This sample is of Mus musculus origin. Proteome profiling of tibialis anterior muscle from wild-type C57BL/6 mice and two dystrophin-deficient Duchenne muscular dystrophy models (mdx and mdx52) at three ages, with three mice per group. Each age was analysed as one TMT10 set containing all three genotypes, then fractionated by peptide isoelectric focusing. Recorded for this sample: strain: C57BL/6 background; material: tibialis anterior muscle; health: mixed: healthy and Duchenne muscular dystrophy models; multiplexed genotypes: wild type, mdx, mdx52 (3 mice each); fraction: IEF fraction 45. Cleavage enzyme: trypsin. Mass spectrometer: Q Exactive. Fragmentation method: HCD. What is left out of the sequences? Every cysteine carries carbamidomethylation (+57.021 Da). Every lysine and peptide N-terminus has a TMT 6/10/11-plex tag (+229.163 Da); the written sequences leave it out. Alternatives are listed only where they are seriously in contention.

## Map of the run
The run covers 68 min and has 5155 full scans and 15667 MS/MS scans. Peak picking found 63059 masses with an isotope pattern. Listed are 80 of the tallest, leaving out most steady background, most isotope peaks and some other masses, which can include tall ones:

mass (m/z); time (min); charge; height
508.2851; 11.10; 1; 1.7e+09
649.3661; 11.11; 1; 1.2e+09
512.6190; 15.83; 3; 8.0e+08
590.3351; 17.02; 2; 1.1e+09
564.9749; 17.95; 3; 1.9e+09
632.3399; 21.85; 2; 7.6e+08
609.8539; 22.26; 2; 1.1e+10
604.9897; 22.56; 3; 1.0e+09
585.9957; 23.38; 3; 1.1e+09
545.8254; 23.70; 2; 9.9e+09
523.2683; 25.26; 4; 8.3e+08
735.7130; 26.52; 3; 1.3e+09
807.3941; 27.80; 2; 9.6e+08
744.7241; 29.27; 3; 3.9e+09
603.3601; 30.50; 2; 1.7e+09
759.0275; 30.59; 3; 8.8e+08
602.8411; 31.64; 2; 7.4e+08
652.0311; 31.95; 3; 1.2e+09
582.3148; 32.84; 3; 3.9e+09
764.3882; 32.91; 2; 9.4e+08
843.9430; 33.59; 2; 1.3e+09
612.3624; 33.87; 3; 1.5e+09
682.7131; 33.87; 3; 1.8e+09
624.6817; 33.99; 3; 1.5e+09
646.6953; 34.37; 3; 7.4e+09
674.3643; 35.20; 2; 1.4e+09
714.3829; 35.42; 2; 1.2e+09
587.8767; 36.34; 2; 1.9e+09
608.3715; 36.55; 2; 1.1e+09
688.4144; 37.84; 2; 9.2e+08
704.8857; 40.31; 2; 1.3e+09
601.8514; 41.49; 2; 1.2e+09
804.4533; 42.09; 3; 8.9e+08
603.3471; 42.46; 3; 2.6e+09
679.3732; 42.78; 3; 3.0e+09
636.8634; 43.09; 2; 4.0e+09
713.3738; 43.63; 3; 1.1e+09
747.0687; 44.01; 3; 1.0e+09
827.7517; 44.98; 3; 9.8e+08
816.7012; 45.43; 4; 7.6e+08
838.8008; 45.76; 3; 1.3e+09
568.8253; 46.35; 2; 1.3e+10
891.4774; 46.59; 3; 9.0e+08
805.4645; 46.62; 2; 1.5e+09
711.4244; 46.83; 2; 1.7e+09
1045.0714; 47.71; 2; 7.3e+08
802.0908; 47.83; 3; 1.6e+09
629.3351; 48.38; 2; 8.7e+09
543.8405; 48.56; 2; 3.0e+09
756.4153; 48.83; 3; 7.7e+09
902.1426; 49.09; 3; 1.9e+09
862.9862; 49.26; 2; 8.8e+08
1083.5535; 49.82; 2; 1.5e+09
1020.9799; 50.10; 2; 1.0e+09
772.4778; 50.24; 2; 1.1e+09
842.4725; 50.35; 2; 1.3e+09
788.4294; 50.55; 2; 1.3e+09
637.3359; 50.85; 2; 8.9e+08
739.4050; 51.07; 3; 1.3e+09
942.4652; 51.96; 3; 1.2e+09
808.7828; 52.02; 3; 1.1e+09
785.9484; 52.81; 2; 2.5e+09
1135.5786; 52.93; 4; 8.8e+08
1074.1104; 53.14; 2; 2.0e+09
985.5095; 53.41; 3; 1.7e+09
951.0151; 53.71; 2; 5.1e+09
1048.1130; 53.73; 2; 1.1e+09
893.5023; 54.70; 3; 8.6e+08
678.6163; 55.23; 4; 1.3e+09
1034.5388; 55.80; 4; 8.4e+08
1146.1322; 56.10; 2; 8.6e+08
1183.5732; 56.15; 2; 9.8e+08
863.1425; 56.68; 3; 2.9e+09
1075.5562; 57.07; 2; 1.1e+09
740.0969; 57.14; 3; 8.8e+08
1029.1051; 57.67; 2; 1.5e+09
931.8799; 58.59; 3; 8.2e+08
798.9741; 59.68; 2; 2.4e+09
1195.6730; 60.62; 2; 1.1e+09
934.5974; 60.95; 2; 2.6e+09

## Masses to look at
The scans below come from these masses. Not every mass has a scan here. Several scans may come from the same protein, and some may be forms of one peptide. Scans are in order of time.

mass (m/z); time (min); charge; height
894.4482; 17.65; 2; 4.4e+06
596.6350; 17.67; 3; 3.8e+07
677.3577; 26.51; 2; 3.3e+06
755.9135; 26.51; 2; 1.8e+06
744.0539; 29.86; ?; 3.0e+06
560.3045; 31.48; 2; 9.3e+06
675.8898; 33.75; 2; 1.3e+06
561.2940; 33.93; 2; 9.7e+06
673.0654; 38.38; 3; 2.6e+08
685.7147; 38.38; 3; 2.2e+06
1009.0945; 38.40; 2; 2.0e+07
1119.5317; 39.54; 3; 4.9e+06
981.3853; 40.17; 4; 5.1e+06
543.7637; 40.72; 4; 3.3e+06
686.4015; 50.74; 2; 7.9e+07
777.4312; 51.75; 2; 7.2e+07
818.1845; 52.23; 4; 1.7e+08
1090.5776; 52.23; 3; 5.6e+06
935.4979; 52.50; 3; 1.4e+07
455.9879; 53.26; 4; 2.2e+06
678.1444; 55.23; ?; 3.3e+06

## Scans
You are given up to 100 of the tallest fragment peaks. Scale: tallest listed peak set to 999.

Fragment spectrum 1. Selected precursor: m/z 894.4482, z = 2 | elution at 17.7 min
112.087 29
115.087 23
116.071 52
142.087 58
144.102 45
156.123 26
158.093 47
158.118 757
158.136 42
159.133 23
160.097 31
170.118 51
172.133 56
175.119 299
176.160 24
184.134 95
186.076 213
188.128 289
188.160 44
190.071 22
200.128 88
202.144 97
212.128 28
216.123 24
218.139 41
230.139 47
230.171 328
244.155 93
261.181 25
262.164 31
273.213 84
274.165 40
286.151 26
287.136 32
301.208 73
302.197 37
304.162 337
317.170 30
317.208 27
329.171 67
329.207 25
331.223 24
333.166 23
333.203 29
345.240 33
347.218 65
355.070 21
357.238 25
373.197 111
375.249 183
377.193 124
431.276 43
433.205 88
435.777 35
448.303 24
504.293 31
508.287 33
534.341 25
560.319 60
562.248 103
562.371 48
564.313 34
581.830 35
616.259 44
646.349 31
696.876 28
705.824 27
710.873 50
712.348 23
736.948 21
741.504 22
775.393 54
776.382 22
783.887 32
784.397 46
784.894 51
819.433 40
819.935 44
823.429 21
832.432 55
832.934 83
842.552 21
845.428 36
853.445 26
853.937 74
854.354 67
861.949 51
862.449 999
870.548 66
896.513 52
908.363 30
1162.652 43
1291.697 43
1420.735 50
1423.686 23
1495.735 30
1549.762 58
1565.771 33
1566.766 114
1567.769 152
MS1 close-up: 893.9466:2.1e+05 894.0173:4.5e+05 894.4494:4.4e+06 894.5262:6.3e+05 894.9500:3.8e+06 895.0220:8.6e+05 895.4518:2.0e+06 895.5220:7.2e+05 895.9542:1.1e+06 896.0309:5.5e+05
Top hit: AM[+15.9949]KEYEEEER - 0.99
Identified fragments:
| m/z | ion |
|---|---|
| 175.119 | y1 |
| 304.162 | y2 |
| 433.205 | y3 |
| 562.248 | y4 |
| 854.354 | y6 |
| 301.208 | b1 |
| 158.093 | y1-NH3 |
| 286.151 | y2-H2O |
| 287.136 | y2-NH3 |
| 1423.686 | y9-CH4SO |
| 741.504 | b3-CH4SO |
| 870.548 | b4-CH4SO |
| 1162.652 | b6-CH4SO |
| 1291.697 | b7-CH4SO |
| 1420.735 | b8-CH4SO |
| 273.213 | a1 |
| 862.449 | prec-CH4SO++ |
| 112.087 | R-NH3 immonium |
| 230.171 | cleaved tag |

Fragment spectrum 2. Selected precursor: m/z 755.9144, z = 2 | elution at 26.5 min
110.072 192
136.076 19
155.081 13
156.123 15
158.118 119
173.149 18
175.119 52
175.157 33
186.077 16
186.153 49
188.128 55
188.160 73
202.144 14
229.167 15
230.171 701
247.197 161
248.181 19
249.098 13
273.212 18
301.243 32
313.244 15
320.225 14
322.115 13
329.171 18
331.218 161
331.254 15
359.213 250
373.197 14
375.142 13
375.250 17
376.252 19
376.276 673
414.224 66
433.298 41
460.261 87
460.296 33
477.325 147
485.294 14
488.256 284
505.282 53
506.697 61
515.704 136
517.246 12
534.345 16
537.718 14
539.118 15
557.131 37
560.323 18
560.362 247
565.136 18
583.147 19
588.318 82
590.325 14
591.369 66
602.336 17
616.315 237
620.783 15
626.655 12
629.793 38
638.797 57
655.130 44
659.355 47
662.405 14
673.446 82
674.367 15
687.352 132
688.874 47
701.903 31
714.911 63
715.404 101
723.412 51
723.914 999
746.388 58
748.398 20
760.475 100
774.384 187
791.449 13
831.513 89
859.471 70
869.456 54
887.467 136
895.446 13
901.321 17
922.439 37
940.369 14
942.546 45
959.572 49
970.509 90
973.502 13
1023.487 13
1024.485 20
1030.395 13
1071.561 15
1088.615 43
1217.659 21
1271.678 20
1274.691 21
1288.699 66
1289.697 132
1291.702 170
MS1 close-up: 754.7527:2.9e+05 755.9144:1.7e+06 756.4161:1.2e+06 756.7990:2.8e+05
Top hit: EEQASLM[+15.9949]TK - 0.99
Identified fragments:
| m/z | ion |
|---|---|
| 376.276 | y1 |
| 477.325 | y2 |
| 359.213 | b1 |
| 488.256 | b2 |
| 616.315 | b3 |
| 687.352 | b4 |
| 774.384 | b5 |
| 887.467 | b6 |
| 460.296 | y2-NH3 |
| 560.362 | y3-CH4SO |
| 673.446 | y4-CH4SO |
| 760.475 | y5-CH4SO |
| 831.513 | y6-CH4SO |
| 959.572 | y7-CH4SO |
| 1088.615 | y8-CH4SO |
| 869.456 | b6-H2O |
| 970.509 | b7-CH4SO |
| 331.218 | a1 |
| 460.261 | a2 |
| 588.318 | a3 |
| 659.355 | a4 |
| 746.388 | a5 |
| 859.471 | a6 |
| 723.914 | prec-CH4SO++ |
| 230.171 | cleaved tag |

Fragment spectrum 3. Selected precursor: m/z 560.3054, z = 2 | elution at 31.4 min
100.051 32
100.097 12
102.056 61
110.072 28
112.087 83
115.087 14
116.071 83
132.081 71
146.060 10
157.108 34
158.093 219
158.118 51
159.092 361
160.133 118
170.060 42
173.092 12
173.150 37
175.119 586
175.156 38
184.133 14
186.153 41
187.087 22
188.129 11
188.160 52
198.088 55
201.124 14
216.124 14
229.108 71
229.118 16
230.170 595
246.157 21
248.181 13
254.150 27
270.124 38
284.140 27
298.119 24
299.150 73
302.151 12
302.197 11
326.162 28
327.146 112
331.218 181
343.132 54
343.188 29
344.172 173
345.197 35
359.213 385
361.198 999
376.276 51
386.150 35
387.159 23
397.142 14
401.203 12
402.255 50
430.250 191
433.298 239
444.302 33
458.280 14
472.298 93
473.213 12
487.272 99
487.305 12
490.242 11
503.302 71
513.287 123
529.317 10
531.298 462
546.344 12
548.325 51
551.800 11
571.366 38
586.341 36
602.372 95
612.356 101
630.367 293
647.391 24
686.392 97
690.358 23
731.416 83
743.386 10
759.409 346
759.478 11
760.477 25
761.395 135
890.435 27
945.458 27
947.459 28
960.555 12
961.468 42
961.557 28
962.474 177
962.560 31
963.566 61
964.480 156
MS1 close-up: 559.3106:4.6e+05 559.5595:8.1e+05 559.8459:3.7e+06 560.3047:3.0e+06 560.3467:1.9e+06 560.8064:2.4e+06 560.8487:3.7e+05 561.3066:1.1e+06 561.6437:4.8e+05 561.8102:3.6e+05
Top hit: EATVEWR - 0.99
Identified fragments:
| m/z | ion |
|---|---|
| 175.119 | y1 |
| 361.198 | y2 |
| 490.242 | y3 |
| 690.358 | y5 |
| 761.395 | y6 |
| 359.213 | b1 |
| 430.250 | b2 |
| 531.298 | b3 |
| 630.367 | b4 |
| 759.409 | b5 |
| 157.108 | y1-H2O |
| 158.093 | y1-NH3 |
| 343.188 | y2-H2O |
| 344.172 | y2-NH3 |
| 473.213 | y3-NH3 |
| 743.386 | y6-H2O |
| 513.287 | b3-H2O |
| 612.356 | b4-H2O |
| 331.218 | a1 |
| 402.255 | a2 |
| 503.302 | a3 |
| 602.372 | a4 |
| 731.416 | a5 |
| 173.092 | int AT |
| 201.124 | int TV |
| 229.118 | int VE |
| 401.203 | int ATVE |
| 102.056 | E immonium |
| 112.087 | R-NH3 immonium |
| 159.092 | W immonium |
| 230.170 | cleaved tag |

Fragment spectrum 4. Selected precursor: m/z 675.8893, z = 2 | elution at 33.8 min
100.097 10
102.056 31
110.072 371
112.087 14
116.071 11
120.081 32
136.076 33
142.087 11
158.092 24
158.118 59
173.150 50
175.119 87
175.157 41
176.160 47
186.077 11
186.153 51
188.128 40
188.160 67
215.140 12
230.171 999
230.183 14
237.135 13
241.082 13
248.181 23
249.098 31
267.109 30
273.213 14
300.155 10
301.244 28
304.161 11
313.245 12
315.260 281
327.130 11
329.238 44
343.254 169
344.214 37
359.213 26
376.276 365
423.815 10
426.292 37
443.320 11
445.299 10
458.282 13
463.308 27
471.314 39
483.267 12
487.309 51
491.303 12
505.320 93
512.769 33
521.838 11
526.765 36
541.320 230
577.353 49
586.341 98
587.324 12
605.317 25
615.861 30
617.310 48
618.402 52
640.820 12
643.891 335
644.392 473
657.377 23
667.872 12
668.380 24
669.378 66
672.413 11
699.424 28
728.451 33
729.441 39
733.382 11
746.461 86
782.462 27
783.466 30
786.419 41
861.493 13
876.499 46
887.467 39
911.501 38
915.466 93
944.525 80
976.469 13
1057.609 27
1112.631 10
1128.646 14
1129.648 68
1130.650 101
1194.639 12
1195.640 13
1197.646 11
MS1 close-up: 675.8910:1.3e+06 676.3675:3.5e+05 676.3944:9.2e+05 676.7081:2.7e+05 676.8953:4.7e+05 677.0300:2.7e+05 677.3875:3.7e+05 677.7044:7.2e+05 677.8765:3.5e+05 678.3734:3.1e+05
Top hit: IM[+15.9949]DQIEK - 0.99
Identified fragments:
| m/z | ion |
|---|---|
| 376.276 | y1 |
| 505.320 | y2 |
| 618.402 | y3 |
| 746.461 | y4 |
| 861.493 | y5 |
| 343.254 | b1 |
| 605.317 | b3 |
| 733.382 | b4 |
| 487.309 | y2-H2O |
| 728.451 | y4-H2O |
| 729.441 | y4-NH3 |
| 944.525 | y6-CH4SO |
| 426.292 | b2-CH4SO |
| 541.320 | b3-CH4SO |
| 669.378 | b4-CH4SO |
| 782.462 | b5-CH4SO |
| 911.501 | b6-CH4SO |
| 315.260 | a1 |
| 643.891 | prec-CH4SO++ |
| 102.056 | E immonium |
| 230.171 | cleaved tag |
| 644.392 | prec-CH4SO++ isotope |

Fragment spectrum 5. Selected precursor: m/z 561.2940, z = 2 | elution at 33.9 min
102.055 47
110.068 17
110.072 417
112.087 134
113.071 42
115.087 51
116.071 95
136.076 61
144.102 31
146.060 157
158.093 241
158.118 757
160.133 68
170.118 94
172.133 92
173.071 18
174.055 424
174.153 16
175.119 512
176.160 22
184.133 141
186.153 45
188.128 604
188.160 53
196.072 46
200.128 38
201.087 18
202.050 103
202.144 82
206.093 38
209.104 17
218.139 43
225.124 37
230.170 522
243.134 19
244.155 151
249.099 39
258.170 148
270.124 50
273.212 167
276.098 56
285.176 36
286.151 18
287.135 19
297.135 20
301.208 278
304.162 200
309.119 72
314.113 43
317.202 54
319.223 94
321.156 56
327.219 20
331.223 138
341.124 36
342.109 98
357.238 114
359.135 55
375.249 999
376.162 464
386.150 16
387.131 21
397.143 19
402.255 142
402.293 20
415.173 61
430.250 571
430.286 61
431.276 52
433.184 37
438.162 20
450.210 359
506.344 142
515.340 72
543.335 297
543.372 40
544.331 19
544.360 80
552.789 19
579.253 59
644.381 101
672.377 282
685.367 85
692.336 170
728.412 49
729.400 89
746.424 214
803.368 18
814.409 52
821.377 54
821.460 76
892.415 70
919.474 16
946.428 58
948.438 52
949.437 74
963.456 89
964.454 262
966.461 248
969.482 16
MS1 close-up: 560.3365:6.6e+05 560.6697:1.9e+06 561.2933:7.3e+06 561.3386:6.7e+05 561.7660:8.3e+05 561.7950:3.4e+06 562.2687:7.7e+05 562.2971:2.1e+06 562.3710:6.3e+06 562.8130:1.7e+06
Top hit: AELEQM[+15.9949]R - 0.95
Identified fragments:
| m/z | ion |
|---|---|
| 175.119 | y1 |
| 450.210 | y3 |
| 579.253 | y4 |
| 692.336 | y5 |
| 821.377 | y6 |
| 301.208 | b1 |
| 430.250 | b2 |
| 543.335 | b3 |
| 672.377 | b4 |
| 158.093 | y1-NH3 |
| 433.184 | y3-NH3 |
| 803.368 | y6-H2O |
| 273.212 | a1 |
| 402.255 | a2 |
| 515.340 | a3 |
| 644.381 | a4 |
| 102.055 | E immonium |
| 112.087 | R-NH3 immonium |
| 230.170 | cleaved tag |

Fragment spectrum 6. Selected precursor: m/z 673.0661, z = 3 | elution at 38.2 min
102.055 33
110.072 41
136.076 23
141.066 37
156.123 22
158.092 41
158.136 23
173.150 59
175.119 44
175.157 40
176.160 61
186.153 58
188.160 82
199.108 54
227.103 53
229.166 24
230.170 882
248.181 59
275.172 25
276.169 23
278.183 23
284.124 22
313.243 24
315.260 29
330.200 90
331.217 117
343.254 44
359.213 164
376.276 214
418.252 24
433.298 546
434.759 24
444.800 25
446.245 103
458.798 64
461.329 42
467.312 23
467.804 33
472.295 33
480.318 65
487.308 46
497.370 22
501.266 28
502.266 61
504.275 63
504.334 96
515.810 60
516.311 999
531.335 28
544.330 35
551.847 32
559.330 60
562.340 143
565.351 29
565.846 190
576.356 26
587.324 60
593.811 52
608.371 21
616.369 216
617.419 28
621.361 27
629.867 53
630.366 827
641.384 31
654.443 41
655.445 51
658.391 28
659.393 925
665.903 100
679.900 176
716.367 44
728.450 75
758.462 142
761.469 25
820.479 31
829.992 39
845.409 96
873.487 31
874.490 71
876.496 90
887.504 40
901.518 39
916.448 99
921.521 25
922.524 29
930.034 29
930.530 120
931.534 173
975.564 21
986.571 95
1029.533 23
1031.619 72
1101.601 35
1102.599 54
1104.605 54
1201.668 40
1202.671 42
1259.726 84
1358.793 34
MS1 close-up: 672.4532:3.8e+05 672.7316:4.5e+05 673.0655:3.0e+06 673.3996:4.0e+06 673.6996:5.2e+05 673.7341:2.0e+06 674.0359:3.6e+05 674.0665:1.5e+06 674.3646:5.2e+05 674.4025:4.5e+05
Top hit: ESLKDVEVPEGK - 0.99
Identified fragments:
| m/z | ion |
|---|---|
| 376.276 | y1 |
| 433.298 | y2 |
| 562.340 | y3 |
| 659.393 | y4 |
| 330.200 | y4++ |
| 758.462 | y5 |
| 887.504 | y6 |
| 986.571 | y7 |
| 1101.601 | y8 |
| 829.992 | y11++ |
| 359.213 | b1 |
| 446.245 | b2 |
| 559.330 | b3 |
| 458.798 | b4++ |
| 1031.619 | b5 |
| 516.311 | b5++ |
| 565.846 | b6++ |
| 1259.726 | b7 |
| 630.366 | b7++ |
| 1358.793 | b8 |
| 679.900 | b8++ |
| 544.330 | y3-H2O |
| 641.384 | y4-H2O |
| 621.361 | b7-H2O++ |
| 331.217 | a1 |
| 418.252 | a2 |
| 531.335 | a3 |
| 199.108 | int PE-CO |
| 227.103 | int PE |
| 284.124 | int PEG |
| 102.055 | E immonium |
| 230.170 | cleaved tag |

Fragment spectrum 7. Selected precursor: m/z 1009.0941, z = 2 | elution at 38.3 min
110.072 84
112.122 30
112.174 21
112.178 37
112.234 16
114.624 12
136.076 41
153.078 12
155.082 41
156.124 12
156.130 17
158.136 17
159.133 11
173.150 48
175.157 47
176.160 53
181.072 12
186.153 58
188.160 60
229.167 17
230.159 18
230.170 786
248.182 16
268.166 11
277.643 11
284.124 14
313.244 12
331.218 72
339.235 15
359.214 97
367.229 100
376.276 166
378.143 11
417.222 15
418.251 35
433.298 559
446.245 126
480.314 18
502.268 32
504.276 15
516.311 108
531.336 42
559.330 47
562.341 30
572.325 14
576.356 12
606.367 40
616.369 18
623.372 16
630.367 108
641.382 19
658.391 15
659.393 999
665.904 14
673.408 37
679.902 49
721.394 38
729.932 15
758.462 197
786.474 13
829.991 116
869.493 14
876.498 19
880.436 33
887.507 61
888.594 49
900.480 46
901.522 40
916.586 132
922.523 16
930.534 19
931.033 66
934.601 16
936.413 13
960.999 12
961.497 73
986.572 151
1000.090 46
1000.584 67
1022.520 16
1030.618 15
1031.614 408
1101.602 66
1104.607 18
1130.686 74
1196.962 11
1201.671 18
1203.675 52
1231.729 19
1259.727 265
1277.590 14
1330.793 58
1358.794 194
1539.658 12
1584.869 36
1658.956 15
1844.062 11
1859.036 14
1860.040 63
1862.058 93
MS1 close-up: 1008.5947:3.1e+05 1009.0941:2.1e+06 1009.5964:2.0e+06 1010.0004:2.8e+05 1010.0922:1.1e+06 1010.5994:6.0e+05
Same neutral mass as scan 6, at another charge and at about the same time. Recurring here: that scan's y2, y3, y4, y5, y6, y7, y8 and y11++.
Top hit: ESLKDVEVPEGK - 0.99
Identified fragments:
| m/z | ion |
|---|---|
| 376.276 | y1 |
| 433.298 | y2 |
| 562.341 | y3 |
| 659.393 | y4 |
| 758.462 | y5 |
| 887.507 | y6 |
| 986.572 | y7 |
| 1101.602 | y8 |
| 729.932 | y9++ |
| 786.474 | y10++ |
| 829.991 | y11++ |
| 359.214 | b1 |
| 446.245 | b2 |
| 559.330 | b3 |
| 916.586 | b4 |
| 1031.614 | b5 |
| 1130.686 | b6 |
| 1259.727 | b7 |
| 630.367 | b7++ |
| 1358.794 | b8 |
| 679.902 | b8++ |
| 641.382 | y4-H2O |
| 869.493 | y6-H2O |
| 331.218 | a1 |
| 418.251 | a2 |
| 531.336 | a3 |
| 888.594 | a4 |
| 1231.729 | a7 |
| 1330.793 | a8 |
| 1000.090 | prec-H2O++ |
| 1000.584 | prec-NH3++ |
| 284.124 | int PEG |
| 673.408 | int SLKD |
| 230.170 | cleaved tag |

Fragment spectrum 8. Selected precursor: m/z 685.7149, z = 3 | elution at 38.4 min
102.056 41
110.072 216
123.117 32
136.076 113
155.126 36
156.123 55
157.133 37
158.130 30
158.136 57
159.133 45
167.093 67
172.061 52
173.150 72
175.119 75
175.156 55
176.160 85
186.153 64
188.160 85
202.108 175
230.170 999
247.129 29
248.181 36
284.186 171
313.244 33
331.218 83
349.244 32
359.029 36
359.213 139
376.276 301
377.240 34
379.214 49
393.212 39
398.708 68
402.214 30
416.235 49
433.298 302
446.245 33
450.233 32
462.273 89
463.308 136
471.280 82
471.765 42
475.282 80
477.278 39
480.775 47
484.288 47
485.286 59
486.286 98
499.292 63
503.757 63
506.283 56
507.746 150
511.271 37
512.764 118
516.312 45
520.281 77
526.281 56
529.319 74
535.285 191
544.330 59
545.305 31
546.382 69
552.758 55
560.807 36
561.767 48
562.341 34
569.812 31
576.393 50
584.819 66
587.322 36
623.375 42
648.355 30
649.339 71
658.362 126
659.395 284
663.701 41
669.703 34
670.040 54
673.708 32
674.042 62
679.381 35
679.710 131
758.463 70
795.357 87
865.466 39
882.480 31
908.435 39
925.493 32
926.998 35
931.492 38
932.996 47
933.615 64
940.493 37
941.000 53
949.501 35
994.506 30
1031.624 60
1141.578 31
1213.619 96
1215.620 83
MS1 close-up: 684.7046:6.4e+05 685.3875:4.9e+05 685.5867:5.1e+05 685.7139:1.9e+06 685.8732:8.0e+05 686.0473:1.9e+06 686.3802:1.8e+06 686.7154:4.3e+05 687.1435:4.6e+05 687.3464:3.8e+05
Top hit: not identified

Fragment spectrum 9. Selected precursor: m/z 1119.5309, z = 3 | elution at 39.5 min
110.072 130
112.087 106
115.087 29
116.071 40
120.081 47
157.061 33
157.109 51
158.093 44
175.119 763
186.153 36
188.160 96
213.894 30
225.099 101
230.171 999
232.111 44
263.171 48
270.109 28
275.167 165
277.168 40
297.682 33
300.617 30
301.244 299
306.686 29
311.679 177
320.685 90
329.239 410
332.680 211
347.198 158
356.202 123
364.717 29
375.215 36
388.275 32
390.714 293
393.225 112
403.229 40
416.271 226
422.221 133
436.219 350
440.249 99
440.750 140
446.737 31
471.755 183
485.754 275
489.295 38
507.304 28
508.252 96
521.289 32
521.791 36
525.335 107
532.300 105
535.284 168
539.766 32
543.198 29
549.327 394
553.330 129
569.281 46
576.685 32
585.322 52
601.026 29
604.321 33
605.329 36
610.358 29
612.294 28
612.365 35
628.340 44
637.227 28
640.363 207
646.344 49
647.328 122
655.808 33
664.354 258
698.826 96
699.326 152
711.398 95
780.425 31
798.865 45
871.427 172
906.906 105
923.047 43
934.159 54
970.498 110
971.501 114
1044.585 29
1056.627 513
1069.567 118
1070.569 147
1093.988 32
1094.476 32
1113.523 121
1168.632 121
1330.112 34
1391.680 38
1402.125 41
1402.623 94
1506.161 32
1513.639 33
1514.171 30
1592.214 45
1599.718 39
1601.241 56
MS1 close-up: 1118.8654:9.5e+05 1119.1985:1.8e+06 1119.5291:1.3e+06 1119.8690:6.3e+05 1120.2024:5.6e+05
Top hit: VSHSACVVVSGTESEAESSSGGELDDAFRR at M+2 - 0.99
Identified fragments:
| m/z | ion |
|---|---|
| 175.119 | y1 |
| 549.327 | y4 |
| 275.167 | y4++ |
| 664.354 | y5 |
| 332.680 | y5++ |
| 446.737 | y7++ |
| 539.766 | y9++ |
| 698.826 | y13++ |
| 798.865 | y15++ |
| 906.906 | y17++ |
| 329.239 | b1 |
| 416.271 | b2 |
| 553.330 | b3 |
| 277.168 | b3++ |
| 640.363 | b4 |
| 320.685 | b4++ |
| 711.398 | b5 |
| 356.202 | b5++ |
| 871.427 | b6 |
| 436.219 | b6++ |
| 970.498 | b7 |
| 485.754 | b7++ |
| 1069.567 | b8 |
| 535.284 | b8++ |
| 1168.632 | b9 |
| 628.340 | b10++ |
| 157.109 | y1-H2O |
| 158.093 | y1-NH3 |
| 532.300 | y4-NH3 |
| 646.344 | y5-H2O |
| 647.328 | y5-NH3 |
| 311.679 | b4-H2O++ |
| 347.198 | b5-H2O++ |
| 301.244 | a1 |
| 388.275 | a2 |
| 525.335 | a3 |
| 612.365 | a4 |
| 225.099 | int SH |
| 375.215 | int AFR |
| 110.072 | H immonium |
| 112.087 | R-NH3 immonium |
| 120.081 | F immonium |
| 230.171 | cleaved tag |
| 699.326 | y13++ isotope |
| 971.501 | b7 isotope |
| 1070.569 | b8 isotope |

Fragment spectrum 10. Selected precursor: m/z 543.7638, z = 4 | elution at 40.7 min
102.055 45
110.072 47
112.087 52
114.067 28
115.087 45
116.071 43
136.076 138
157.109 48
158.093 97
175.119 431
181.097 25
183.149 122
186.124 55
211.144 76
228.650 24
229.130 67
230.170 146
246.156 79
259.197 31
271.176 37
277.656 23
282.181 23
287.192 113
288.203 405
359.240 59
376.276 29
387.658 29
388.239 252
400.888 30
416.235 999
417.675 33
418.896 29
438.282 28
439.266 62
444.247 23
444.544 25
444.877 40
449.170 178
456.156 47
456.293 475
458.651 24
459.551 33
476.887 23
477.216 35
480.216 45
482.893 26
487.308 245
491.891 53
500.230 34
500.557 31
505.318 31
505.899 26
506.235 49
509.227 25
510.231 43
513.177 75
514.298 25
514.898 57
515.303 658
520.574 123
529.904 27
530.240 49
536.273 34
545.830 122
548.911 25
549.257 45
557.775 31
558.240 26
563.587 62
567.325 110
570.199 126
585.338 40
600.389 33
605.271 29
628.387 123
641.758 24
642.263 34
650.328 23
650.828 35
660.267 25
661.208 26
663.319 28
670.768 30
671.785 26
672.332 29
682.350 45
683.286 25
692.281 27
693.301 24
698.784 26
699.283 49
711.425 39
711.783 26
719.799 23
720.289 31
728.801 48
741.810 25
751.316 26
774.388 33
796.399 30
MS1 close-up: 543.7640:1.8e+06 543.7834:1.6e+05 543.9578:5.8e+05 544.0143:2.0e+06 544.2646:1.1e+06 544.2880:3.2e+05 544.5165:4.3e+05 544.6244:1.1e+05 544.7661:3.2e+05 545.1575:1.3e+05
Top hit: GEVITTYCPANNEPIAR + a calcium ion in place of two protons (+37.947 Da) (site open) - 0.90
Identified fragments:
| m/z | ion |
|---|---|
| 175.119 | y1 |
| 246.156 | y2 |
| 359.240 | y3 |
| 456.293 | y4 |
| 228.650 | y4++ |
| 510.231 | y9++ |
| 671.785 | y11++ |
| 287.192 | b1 |
| 416.235 | b2 |
| 515.303 | b3 |
| 628.387 | b4 |
| 157.109 | y1-H2O |
| 158.093 | y1-NH3 |
| 229.130 | y2-NH3 |
| 438.282 | y4-H2O |
| 439.266 | y4-NH3 |
| 605.271 | y5-H2O |
| 417.675 | y7-NH3++ |
| 711.425 | b5-H2O |
| 259.197 | a1 |
| 388.239 | a2 |
| 487.308 | a3 |
| 600.389 | a4 |
| 183.149 | int PI-CO |
| 211.144 | int PI |
| 282.181 | int PIA |
| 449.170 | int E[+37.9469]PIA |
| 102.055 | E immonium |
| 112.087 | R-NH3 immonium |
| 136.076 | Y immonium |
| 230.170 | cleaved tag |

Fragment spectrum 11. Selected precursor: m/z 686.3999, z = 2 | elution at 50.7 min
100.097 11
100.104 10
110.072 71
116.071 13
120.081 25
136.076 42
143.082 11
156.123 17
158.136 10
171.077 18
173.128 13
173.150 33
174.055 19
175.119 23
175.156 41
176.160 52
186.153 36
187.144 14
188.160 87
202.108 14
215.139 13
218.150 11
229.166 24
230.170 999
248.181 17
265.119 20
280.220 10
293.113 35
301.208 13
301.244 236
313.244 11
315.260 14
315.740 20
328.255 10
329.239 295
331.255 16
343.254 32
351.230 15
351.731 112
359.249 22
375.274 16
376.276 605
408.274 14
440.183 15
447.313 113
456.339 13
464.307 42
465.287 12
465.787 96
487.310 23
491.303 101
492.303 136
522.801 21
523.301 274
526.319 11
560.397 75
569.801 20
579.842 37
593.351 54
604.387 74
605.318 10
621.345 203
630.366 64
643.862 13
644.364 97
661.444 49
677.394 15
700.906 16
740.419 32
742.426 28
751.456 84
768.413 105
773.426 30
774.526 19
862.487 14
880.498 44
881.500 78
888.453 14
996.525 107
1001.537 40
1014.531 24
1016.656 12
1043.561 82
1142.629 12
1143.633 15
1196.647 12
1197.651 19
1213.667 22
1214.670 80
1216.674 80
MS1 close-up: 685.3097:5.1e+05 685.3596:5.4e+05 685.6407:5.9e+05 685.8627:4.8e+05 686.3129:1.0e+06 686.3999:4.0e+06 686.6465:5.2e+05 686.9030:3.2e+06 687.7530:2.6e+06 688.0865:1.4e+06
Top hit: VYEFLDK - 0.99
Identified fragments:
| m/z | ion |
|---|---|
| 376.276 | y1 |
| 491.303 | y2 |
| 604.387 | y3 |
| 751.456 | y4 |
| 880.498 | y5 |
| 1043.561 | y6 |
| 329.239 | b1 |
| 492.303 | b2 |
| 621.345 | b3 |
| 768.413 | b4 |
| 881.500 | b5 |
| 996.525 | b6 |
| 359.249 | y1-NH3 |
| 862.487 | y5-H2O |
| 301.244 | a1 |
| 464.307 | a2 |
| 593.351 | a3 |
| 740.419 | a4 |
| 677.394 | prec-H2O++ |
| 265.119 | int YE-CO |
| 293.113 | int YE |
| 440.183 | int YEF |
| 120.081 | F immonium |
| 136.076 | Y immonium |
| 230.170 | cleaved tag |

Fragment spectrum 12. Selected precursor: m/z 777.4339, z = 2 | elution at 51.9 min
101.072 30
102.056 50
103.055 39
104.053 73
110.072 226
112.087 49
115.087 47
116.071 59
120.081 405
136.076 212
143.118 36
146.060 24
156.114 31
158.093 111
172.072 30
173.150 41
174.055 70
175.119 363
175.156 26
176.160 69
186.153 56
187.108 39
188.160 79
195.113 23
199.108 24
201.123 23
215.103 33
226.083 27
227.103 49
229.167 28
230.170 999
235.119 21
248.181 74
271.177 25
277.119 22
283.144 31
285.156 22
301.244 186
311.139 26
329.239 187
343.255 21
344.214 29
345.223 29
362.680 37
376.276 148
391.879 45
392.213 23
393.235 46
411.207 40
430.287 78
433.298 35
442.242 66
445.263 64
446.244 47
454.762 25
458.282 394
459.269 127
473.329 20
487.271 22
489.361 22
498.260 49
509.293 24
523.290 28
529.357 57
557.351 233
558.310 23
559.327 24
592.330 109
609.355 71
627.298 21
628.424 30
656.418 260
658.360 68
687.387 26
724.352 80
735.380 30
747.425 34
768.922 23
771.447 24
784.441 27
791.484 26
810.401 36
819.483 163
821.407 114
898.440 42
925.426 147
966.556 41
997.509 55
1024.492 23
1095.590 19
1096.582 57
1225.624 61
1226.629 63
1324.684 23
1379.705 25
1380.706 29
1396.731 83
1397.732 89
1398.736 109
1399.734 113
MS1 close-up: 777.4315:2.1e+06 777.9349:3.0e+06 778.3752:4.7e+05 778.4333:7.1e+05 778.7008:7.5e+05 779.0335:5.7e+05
Top hit: VEVVYFENGLR - 0.99
Identified fragments:
| m/z | ion |
|---|---|
| 175.119 | y1 |
| 345.223 | y3 |
| 459.269 | y4 |
| 735.380 | y6 |
| 898.440 | y7 |
| 997.509 | y8 |
| 1096.582 | y9 |
| 1225.624 | y10 |
| 329.239 | b1 |
| 458.282 | b2 |
| 557.351 | b3 |
| 656.418 | b4 |
| 819.483 | b5 |
| 966.556 | b6 |
| 1095.590 | b7 |
| 158.093 | y1-NH3 |
| 271.177 | y2-NH3 |
| 442.242 | y4-NH3 |
| 301.244 | a1 |
| 430.287 | a2 |
| 529.357 | a3 |
| 628.424 | a4 |
| 791.484 | a5 |
| 768.922 | prec-NH3++ |
| 172.072 | int NG |
| 277.119 | int FE |
| 283.144 | int YF-CO |
| 285.156 | int NGL |
| 311.139 | int YF |
| 102.056 | E immonium |
| 112.087 | R-NH3 immonium |
| 120.081 | F immonium |
| 136.076 | Y immonium |
| 230.170 | cleaved tag |
| 1226.629 | y10 isotope |

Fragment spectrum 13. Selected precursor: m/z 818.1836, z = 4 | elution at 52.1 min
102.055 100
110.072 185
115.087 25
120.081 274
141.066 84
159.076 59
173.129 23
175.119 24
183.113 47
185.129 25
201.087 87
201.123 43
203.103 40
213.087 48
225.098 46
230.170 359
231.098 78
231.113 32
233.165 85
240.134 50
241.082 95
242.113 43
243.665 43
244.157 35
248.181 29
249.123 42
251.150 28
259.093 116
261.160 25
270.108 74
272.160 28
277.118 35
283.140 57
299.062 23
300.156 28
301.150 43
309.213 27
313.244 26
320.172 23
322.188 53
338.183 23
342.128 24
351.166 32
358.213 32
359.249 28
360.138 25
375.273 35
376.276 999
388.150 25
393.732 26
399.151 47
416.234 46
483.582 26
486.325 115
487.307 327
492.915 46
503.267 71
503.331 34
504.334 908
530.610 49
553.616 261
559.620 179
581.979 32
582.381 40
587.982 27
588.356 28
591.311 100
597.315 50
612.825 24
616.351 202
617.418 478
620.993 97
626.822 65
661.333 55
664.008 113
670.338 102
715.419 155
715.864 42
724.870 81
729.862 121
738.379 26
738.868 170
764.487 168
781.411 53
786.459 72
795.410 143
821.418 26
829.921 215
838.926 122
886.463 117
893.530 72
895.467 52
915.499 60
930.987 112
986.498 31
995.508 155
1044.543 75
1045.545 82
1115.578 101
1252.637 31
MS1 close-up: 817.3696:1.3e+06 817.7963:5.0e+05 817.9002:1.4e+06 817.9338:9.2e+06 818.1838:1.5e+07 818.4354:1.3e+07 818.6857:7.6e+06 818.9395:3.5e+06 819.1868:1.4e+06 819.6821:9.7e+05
Top hit: GESLVAEEAHSHLSLAEVGTEEFLQK at M+1 - 0.99
Identified fragments:
| m/z | ion |
|---|---|
| 376.276 | y1 |
| 504.334 | y2 |
| 617.418 | y3 |
| 309.213 | y3++ |
| 764.487 | y4 |
| 893.530 | y5 |
| 416.234 | b2 |
| 503.267 | b3 |
| 616.351 | b4 |
| 715.419 | b5 |
| 786.459 | b6 |
| 915.499 | b7 |
| 1044.543 | b8 |
| 1115.578 | b9 |
| 1252.637 | b10 |
| 626.822 | b10++ |
| 670.338 | b11++ |
| 738.868 | b12++ |
| 492.915 | b12+++ |
| 795.410 | b13++ |
| 530.610 | b13+++ |
| 838.926 | b14++ |
| 559.620 | b14+++ |
| 895.467 | b15++ |
| 597.315 | b15+++ |
| 930.987 | b16++ |
| 620.993 | b16+++ |
| 995.508 | b17++ |
| 664.008 | b17+++ |
| 359.249 | y1-NH3 |
| 486.325 | y2-H2O |
| 487.307 | y2-NH3 |
| 244.157 | y2-NH3++ |
| 661.333 | b11-H2O++ |
| 729.862 | b12-H2O++ |
| 829.921 | b14-H2O++ |
| 886.463 | b15-H2O++ |
| 986.498 | b17-H2O++ |
| 588.356 | a4 |
| 141.066 | int GT-H2O |
| 159.076 | int GT |
| 173.129 | int SL-CO |
| 183.113 | int SL-H2O |
| 185.129 | int LA |
| 201.087 | int AE |
| 201.123 | int SL |
| 203.103 | int TE-CO |
| 213.087 | int TE-H2O |
| 225.098 | int HS |
| 231.098 | int TE |
| 233.165 | int FL-CO |
| 241.082 | int EE-H2O |
| 249.123 | int EF-CO |
| 251.150 | int HL |
| 259.093 | int EE |
| 261.160 | int FL |
| 272.160 | int SLA |
| 277.118 | int EF |
| 300.156 | int VAE |
| 320.172 | int SHL-H2O |
| 338.183 | int SHL |
| 342.128 | int TEE-H2O |
| 360.138 | int TEE |
| 102.055 | E immonium |
| 110.072 | H immonium |
| 120.081 | F immonium |
| 230.170 | cleaved tag |
| 1045.545 | b8 isotope |

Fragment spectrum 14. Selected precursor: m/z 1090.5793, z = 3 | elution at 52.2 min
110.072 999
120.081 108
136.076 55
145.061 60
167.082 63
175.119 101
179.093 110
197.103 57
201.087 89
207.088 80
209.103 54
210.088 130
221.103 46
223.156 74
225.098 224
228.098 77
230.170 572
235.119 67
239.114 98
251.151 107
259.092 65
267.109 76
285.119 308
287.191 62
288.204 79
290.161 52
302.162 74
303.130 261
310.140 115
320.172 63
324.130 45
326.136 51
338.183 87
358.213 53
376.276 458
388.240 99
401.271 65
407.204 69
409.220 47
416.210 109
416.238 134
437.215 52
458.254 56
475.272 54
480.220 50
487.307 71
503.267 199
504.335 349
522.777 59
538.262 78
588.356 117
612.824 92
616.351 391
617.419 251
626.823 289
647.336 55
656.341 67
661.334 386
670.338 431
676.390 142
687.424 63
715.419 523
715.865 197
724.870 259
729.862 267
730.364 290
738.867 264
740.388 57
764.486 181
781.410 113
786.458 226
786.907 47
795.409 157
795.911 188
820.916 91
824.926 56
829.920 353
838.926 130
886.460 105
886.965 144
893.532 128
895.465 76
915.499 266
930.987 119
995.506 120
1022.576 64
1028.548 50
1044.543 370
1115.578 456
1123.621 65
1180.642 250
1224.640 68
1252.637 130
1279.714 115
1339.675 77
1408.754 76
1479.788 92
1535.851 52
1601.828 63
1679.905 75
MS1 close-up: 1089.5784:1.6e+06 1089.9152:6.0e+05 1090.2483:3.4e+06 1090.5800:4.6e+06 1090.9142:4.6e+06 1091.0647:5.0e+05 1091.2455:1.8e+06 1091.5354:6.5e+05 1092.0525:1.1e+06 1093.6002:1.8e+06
Top hit: GESLVAEEAHSHLSLAEVGTEEFLQK at M+1 - 0.99
Identified fragments:
| m/z | ion |
|---|---|
| 376.276 | y1 |
| 504.335 | y2 |
| 617.419 | y3 |
| 764.486 | y4 |
| 893.532 | y5 |
| 1022.576 | y6 |
| 1123.621 | y7 |
| 1180.642 | y8 |
| 1279.714 | y9 |
| 1408.754 | y10 |
| 1479.788 | y11 |
| 1679.905 | y13 |
| 287.191 | b1 |
| 416.238 | b2 |
| 503.267 | b3 |
| 616.351 | b4 |
| 715.419 | b5 |
| 786.458 | b6 |
| 915.499 | b7 |
| 1044.543 | b8 |
| 1115.578 | b9 |
| 1252.637 | b10 |
| 626.823 | b10++ |
| 1339.675 | b11 |
| 670.338 | b11++ |
| 738.867 | b12++ |
| 795.409 | b13++ |
| 838.926 | b14++ |
| 895.465 | b15++ |
| 930.987 | b16++ |
| 995.506 | b17++ |
| 487.307 | y2-NH3 |
| 661.334 | b11-H2O++ |
| 729.862 | b12-H2O++ |
| 829.920 | b14-H2O++ |
| 886.460 | b15-H2O++ |
| 388.240 | a2 |
| 475.272 | a3 |
| 588.356 | a4 |
| 687.424 | a5 |
| 1224.640 | a10 |
| 197.103 | int HS-CO |
| 201.087 | int AE |
| 207.088 | int HS-H2O |
| 209.103 | int AH |
| 223.156 | int HL-CO |
| 225.098 | int HS |
| 251.151 | int HL |
| 259.092 | int EE |
| 320.172 | int SHL-H2O |
| 338.183 | int SHL |
| 110.072 | H immonium |
| 120.081 | F immonium |
| 230.170 | cleaved tag |
| 730.364 | b12-H2O++ isotope |
| 795.911 | b13++ isotope |
| 886.965 | b15-H2O++ isotope |

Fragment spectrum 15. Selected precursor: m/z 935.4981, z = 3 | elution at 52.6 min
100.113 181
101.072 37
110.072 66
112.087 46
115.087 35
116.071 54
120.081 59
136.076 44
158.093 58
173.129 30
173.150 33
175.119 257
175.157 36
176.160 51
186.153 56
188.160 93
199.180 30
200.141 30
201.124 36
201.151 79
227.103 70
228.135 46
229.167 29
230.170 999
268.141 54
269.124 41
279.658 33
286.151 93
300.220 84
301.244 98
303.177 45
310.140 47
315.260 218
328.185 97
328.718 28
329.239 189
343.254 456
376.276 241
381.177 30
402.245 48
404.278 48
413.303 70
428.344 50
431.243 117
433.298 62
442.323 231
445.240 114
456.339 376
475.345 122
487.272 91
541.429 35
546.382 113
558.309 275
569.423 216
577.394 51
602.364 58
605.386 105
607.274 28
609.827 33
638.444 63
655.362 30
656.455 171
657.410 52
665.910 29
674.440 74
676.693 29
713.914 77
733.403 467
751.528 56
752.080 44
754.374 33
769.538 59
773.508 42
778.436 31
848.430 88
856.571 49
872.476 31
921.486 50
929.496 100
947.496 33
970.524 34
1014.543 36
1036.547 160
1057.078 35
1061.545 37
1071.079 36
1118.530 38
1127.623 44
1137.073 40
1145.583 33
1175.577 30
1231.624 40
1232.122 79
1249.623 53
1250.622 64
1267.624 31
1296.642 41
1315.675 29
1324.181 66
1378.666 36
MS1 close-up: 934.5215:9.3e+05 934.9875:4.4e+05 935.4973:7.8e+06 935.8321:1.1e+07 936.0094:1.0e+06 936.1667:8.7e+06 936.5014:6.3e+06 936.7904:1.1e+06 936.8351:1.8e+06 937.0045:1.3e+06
Top hit: LLISLSQGNRDESTNVDMSLVQR - 0.99
Identified fragments:
| m/z | ion |
|---|---|
| 175.119 | y1 |
| 303.177 | y2 |
| 402.245 | y3 |
| 602.364 | y5 |
| 733.403 | y6 |
| 848.430 | y7 |
| 947.496 | y8 |
| 1061.545 | y9 |
| 1249.623 | y11 |
| 1378.666 | y12 |
| 1118.530 | y20++ |
| 1231.624 | y22++ |
| 343.254 | b1 |
| 456.339 | b2 |
| 569.423 | b3 |
| 656.455 | b4 |
| 769.538 | b5 |
| 856.571 | b6 |
| 713.914 | b11++ |
| 778.436 | b12++ |
| 872.476 | b14++ |
| 929.496 | b15++ |
| 1036.547 | b17++ |
| 1145.583 | b19++ |
| 158.093 | y1-NH3 |
| 286.151 | y2-NH3 |
| 638.444 | b4-H2O |
| 751.528 | b5-H2O |
| 970.524 | b16-NH3++ |
| 1137.073 | b19-NH3++ |
| 315.260 | a1 |
| 428.344 | a2 |
| 541.429 | a3 |
| 173.129 | int IS-CO |
| 200.141 | int VQ-CO |
| 201.124 | int IS |
| 228.135 | int VQ |
| 101.072 | Q immonium |
| 112.087 | R-NH3 immonium |
| 230.170 | cleaved tag |
| 1232.122 | y22++ isotope |
| 1250.622 | y11 isotope |

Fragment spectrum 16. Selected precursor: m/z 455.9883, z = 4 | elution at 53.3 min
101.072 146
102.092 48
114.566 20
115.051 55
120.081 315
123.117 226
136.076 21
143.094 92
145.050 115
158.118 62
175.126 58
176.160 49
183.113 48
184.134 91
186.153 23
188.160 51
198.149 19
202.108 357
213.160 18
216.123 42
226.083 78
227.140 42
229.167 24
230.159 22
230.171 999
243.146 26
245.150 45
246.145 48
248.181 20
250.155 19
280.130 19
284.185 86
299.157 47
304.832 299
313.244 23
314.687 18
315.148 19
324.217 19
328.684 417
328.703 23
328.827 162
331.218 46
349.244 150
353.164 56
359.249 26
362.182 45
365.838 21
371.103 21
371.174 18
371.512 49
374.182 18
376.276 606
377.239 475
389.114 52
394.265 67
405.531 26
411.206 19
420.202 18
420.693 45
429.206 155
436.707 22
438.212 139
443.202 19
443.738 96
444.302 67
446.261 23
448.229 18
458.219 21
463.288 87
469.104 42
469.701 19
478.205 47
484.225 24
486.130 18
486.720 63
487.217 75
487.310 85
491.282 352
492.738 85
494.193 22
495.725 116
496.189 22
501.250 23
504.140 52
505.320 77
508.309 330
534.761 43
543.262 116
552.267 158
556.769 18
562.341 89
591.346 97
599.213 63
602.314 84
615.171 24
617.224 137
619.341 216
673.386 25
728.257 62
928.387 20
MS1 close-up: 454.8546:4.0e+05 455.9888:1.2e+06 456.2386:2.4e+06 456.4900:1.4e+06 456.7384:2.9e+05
Top hit: not identified

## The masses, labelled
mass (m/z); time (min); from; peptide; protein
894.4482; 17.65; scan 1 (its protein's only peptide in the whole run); AM[+15.9949]KEYEEEER; Cdc37 (rests on one peptide)
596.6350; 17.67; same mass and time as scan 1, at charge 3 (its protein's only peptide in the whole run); AM[+15.9949]KEYEEEER; Cdc37 (rests on one peptide)
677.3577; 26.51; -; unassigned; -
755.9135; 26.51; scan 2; EEQASLM[+15.9949]TK; Obscn
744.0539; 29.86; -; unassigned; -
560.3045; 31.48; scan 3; EATVEWR; Obscn
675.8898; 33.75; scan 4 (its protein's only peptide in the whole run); IM[+15.9949]DQIEK; Rabgef1 (rests on one peptide)
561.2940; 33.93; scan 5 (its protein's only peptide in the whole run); AELEQM[+15.9949]R; Ppfia1 (rests on one peptide)
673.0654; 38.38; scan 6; ESLKDVEVPEGK; Obscn
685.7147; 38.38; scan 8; unassigned; -
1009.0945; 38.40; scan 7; ESLKDVEVPEGK; Obscn
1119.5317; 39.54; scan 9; VSHSACVVVSGTESEAESSSGGELDDAFRR at M+2; Obscn
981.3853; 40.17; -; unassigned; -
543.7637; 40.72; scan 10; GEVITTYCPANNEPIAR + a calcium ion in place of two protons (+37.947 Da) (site open); Aldh7a1
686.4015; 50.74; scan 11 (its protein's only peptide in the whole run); VYEFLDK; Psmd3 (rests on one peptide)
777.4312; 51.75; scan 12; VEVVYFENGLR; Obscn
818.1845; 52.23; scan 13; GESLVAEEAHSHLSLAEVGTEEFLQK at M+1; Obscn
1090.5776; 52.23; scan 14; GESLVAEEAHSHLSLAEVGTEEFLQK at M+1; Obscn
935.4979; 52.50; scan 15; LLISLSQGNRDESTNVDMSLVQR; Anxa11
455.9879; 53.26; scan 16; unassigned; -
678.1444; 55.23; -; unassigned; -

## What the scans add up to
- Scans 2, 3, 6, 7, 9, 12, 13 and 14: 6 peptides of Obscurin (Obscn, A2AAJ9). These scans cover residues 3621-3632, 4421-4427, 5332-5342, 5929-5958, 6462-6487 and 7878-7886 of its 8886 residues.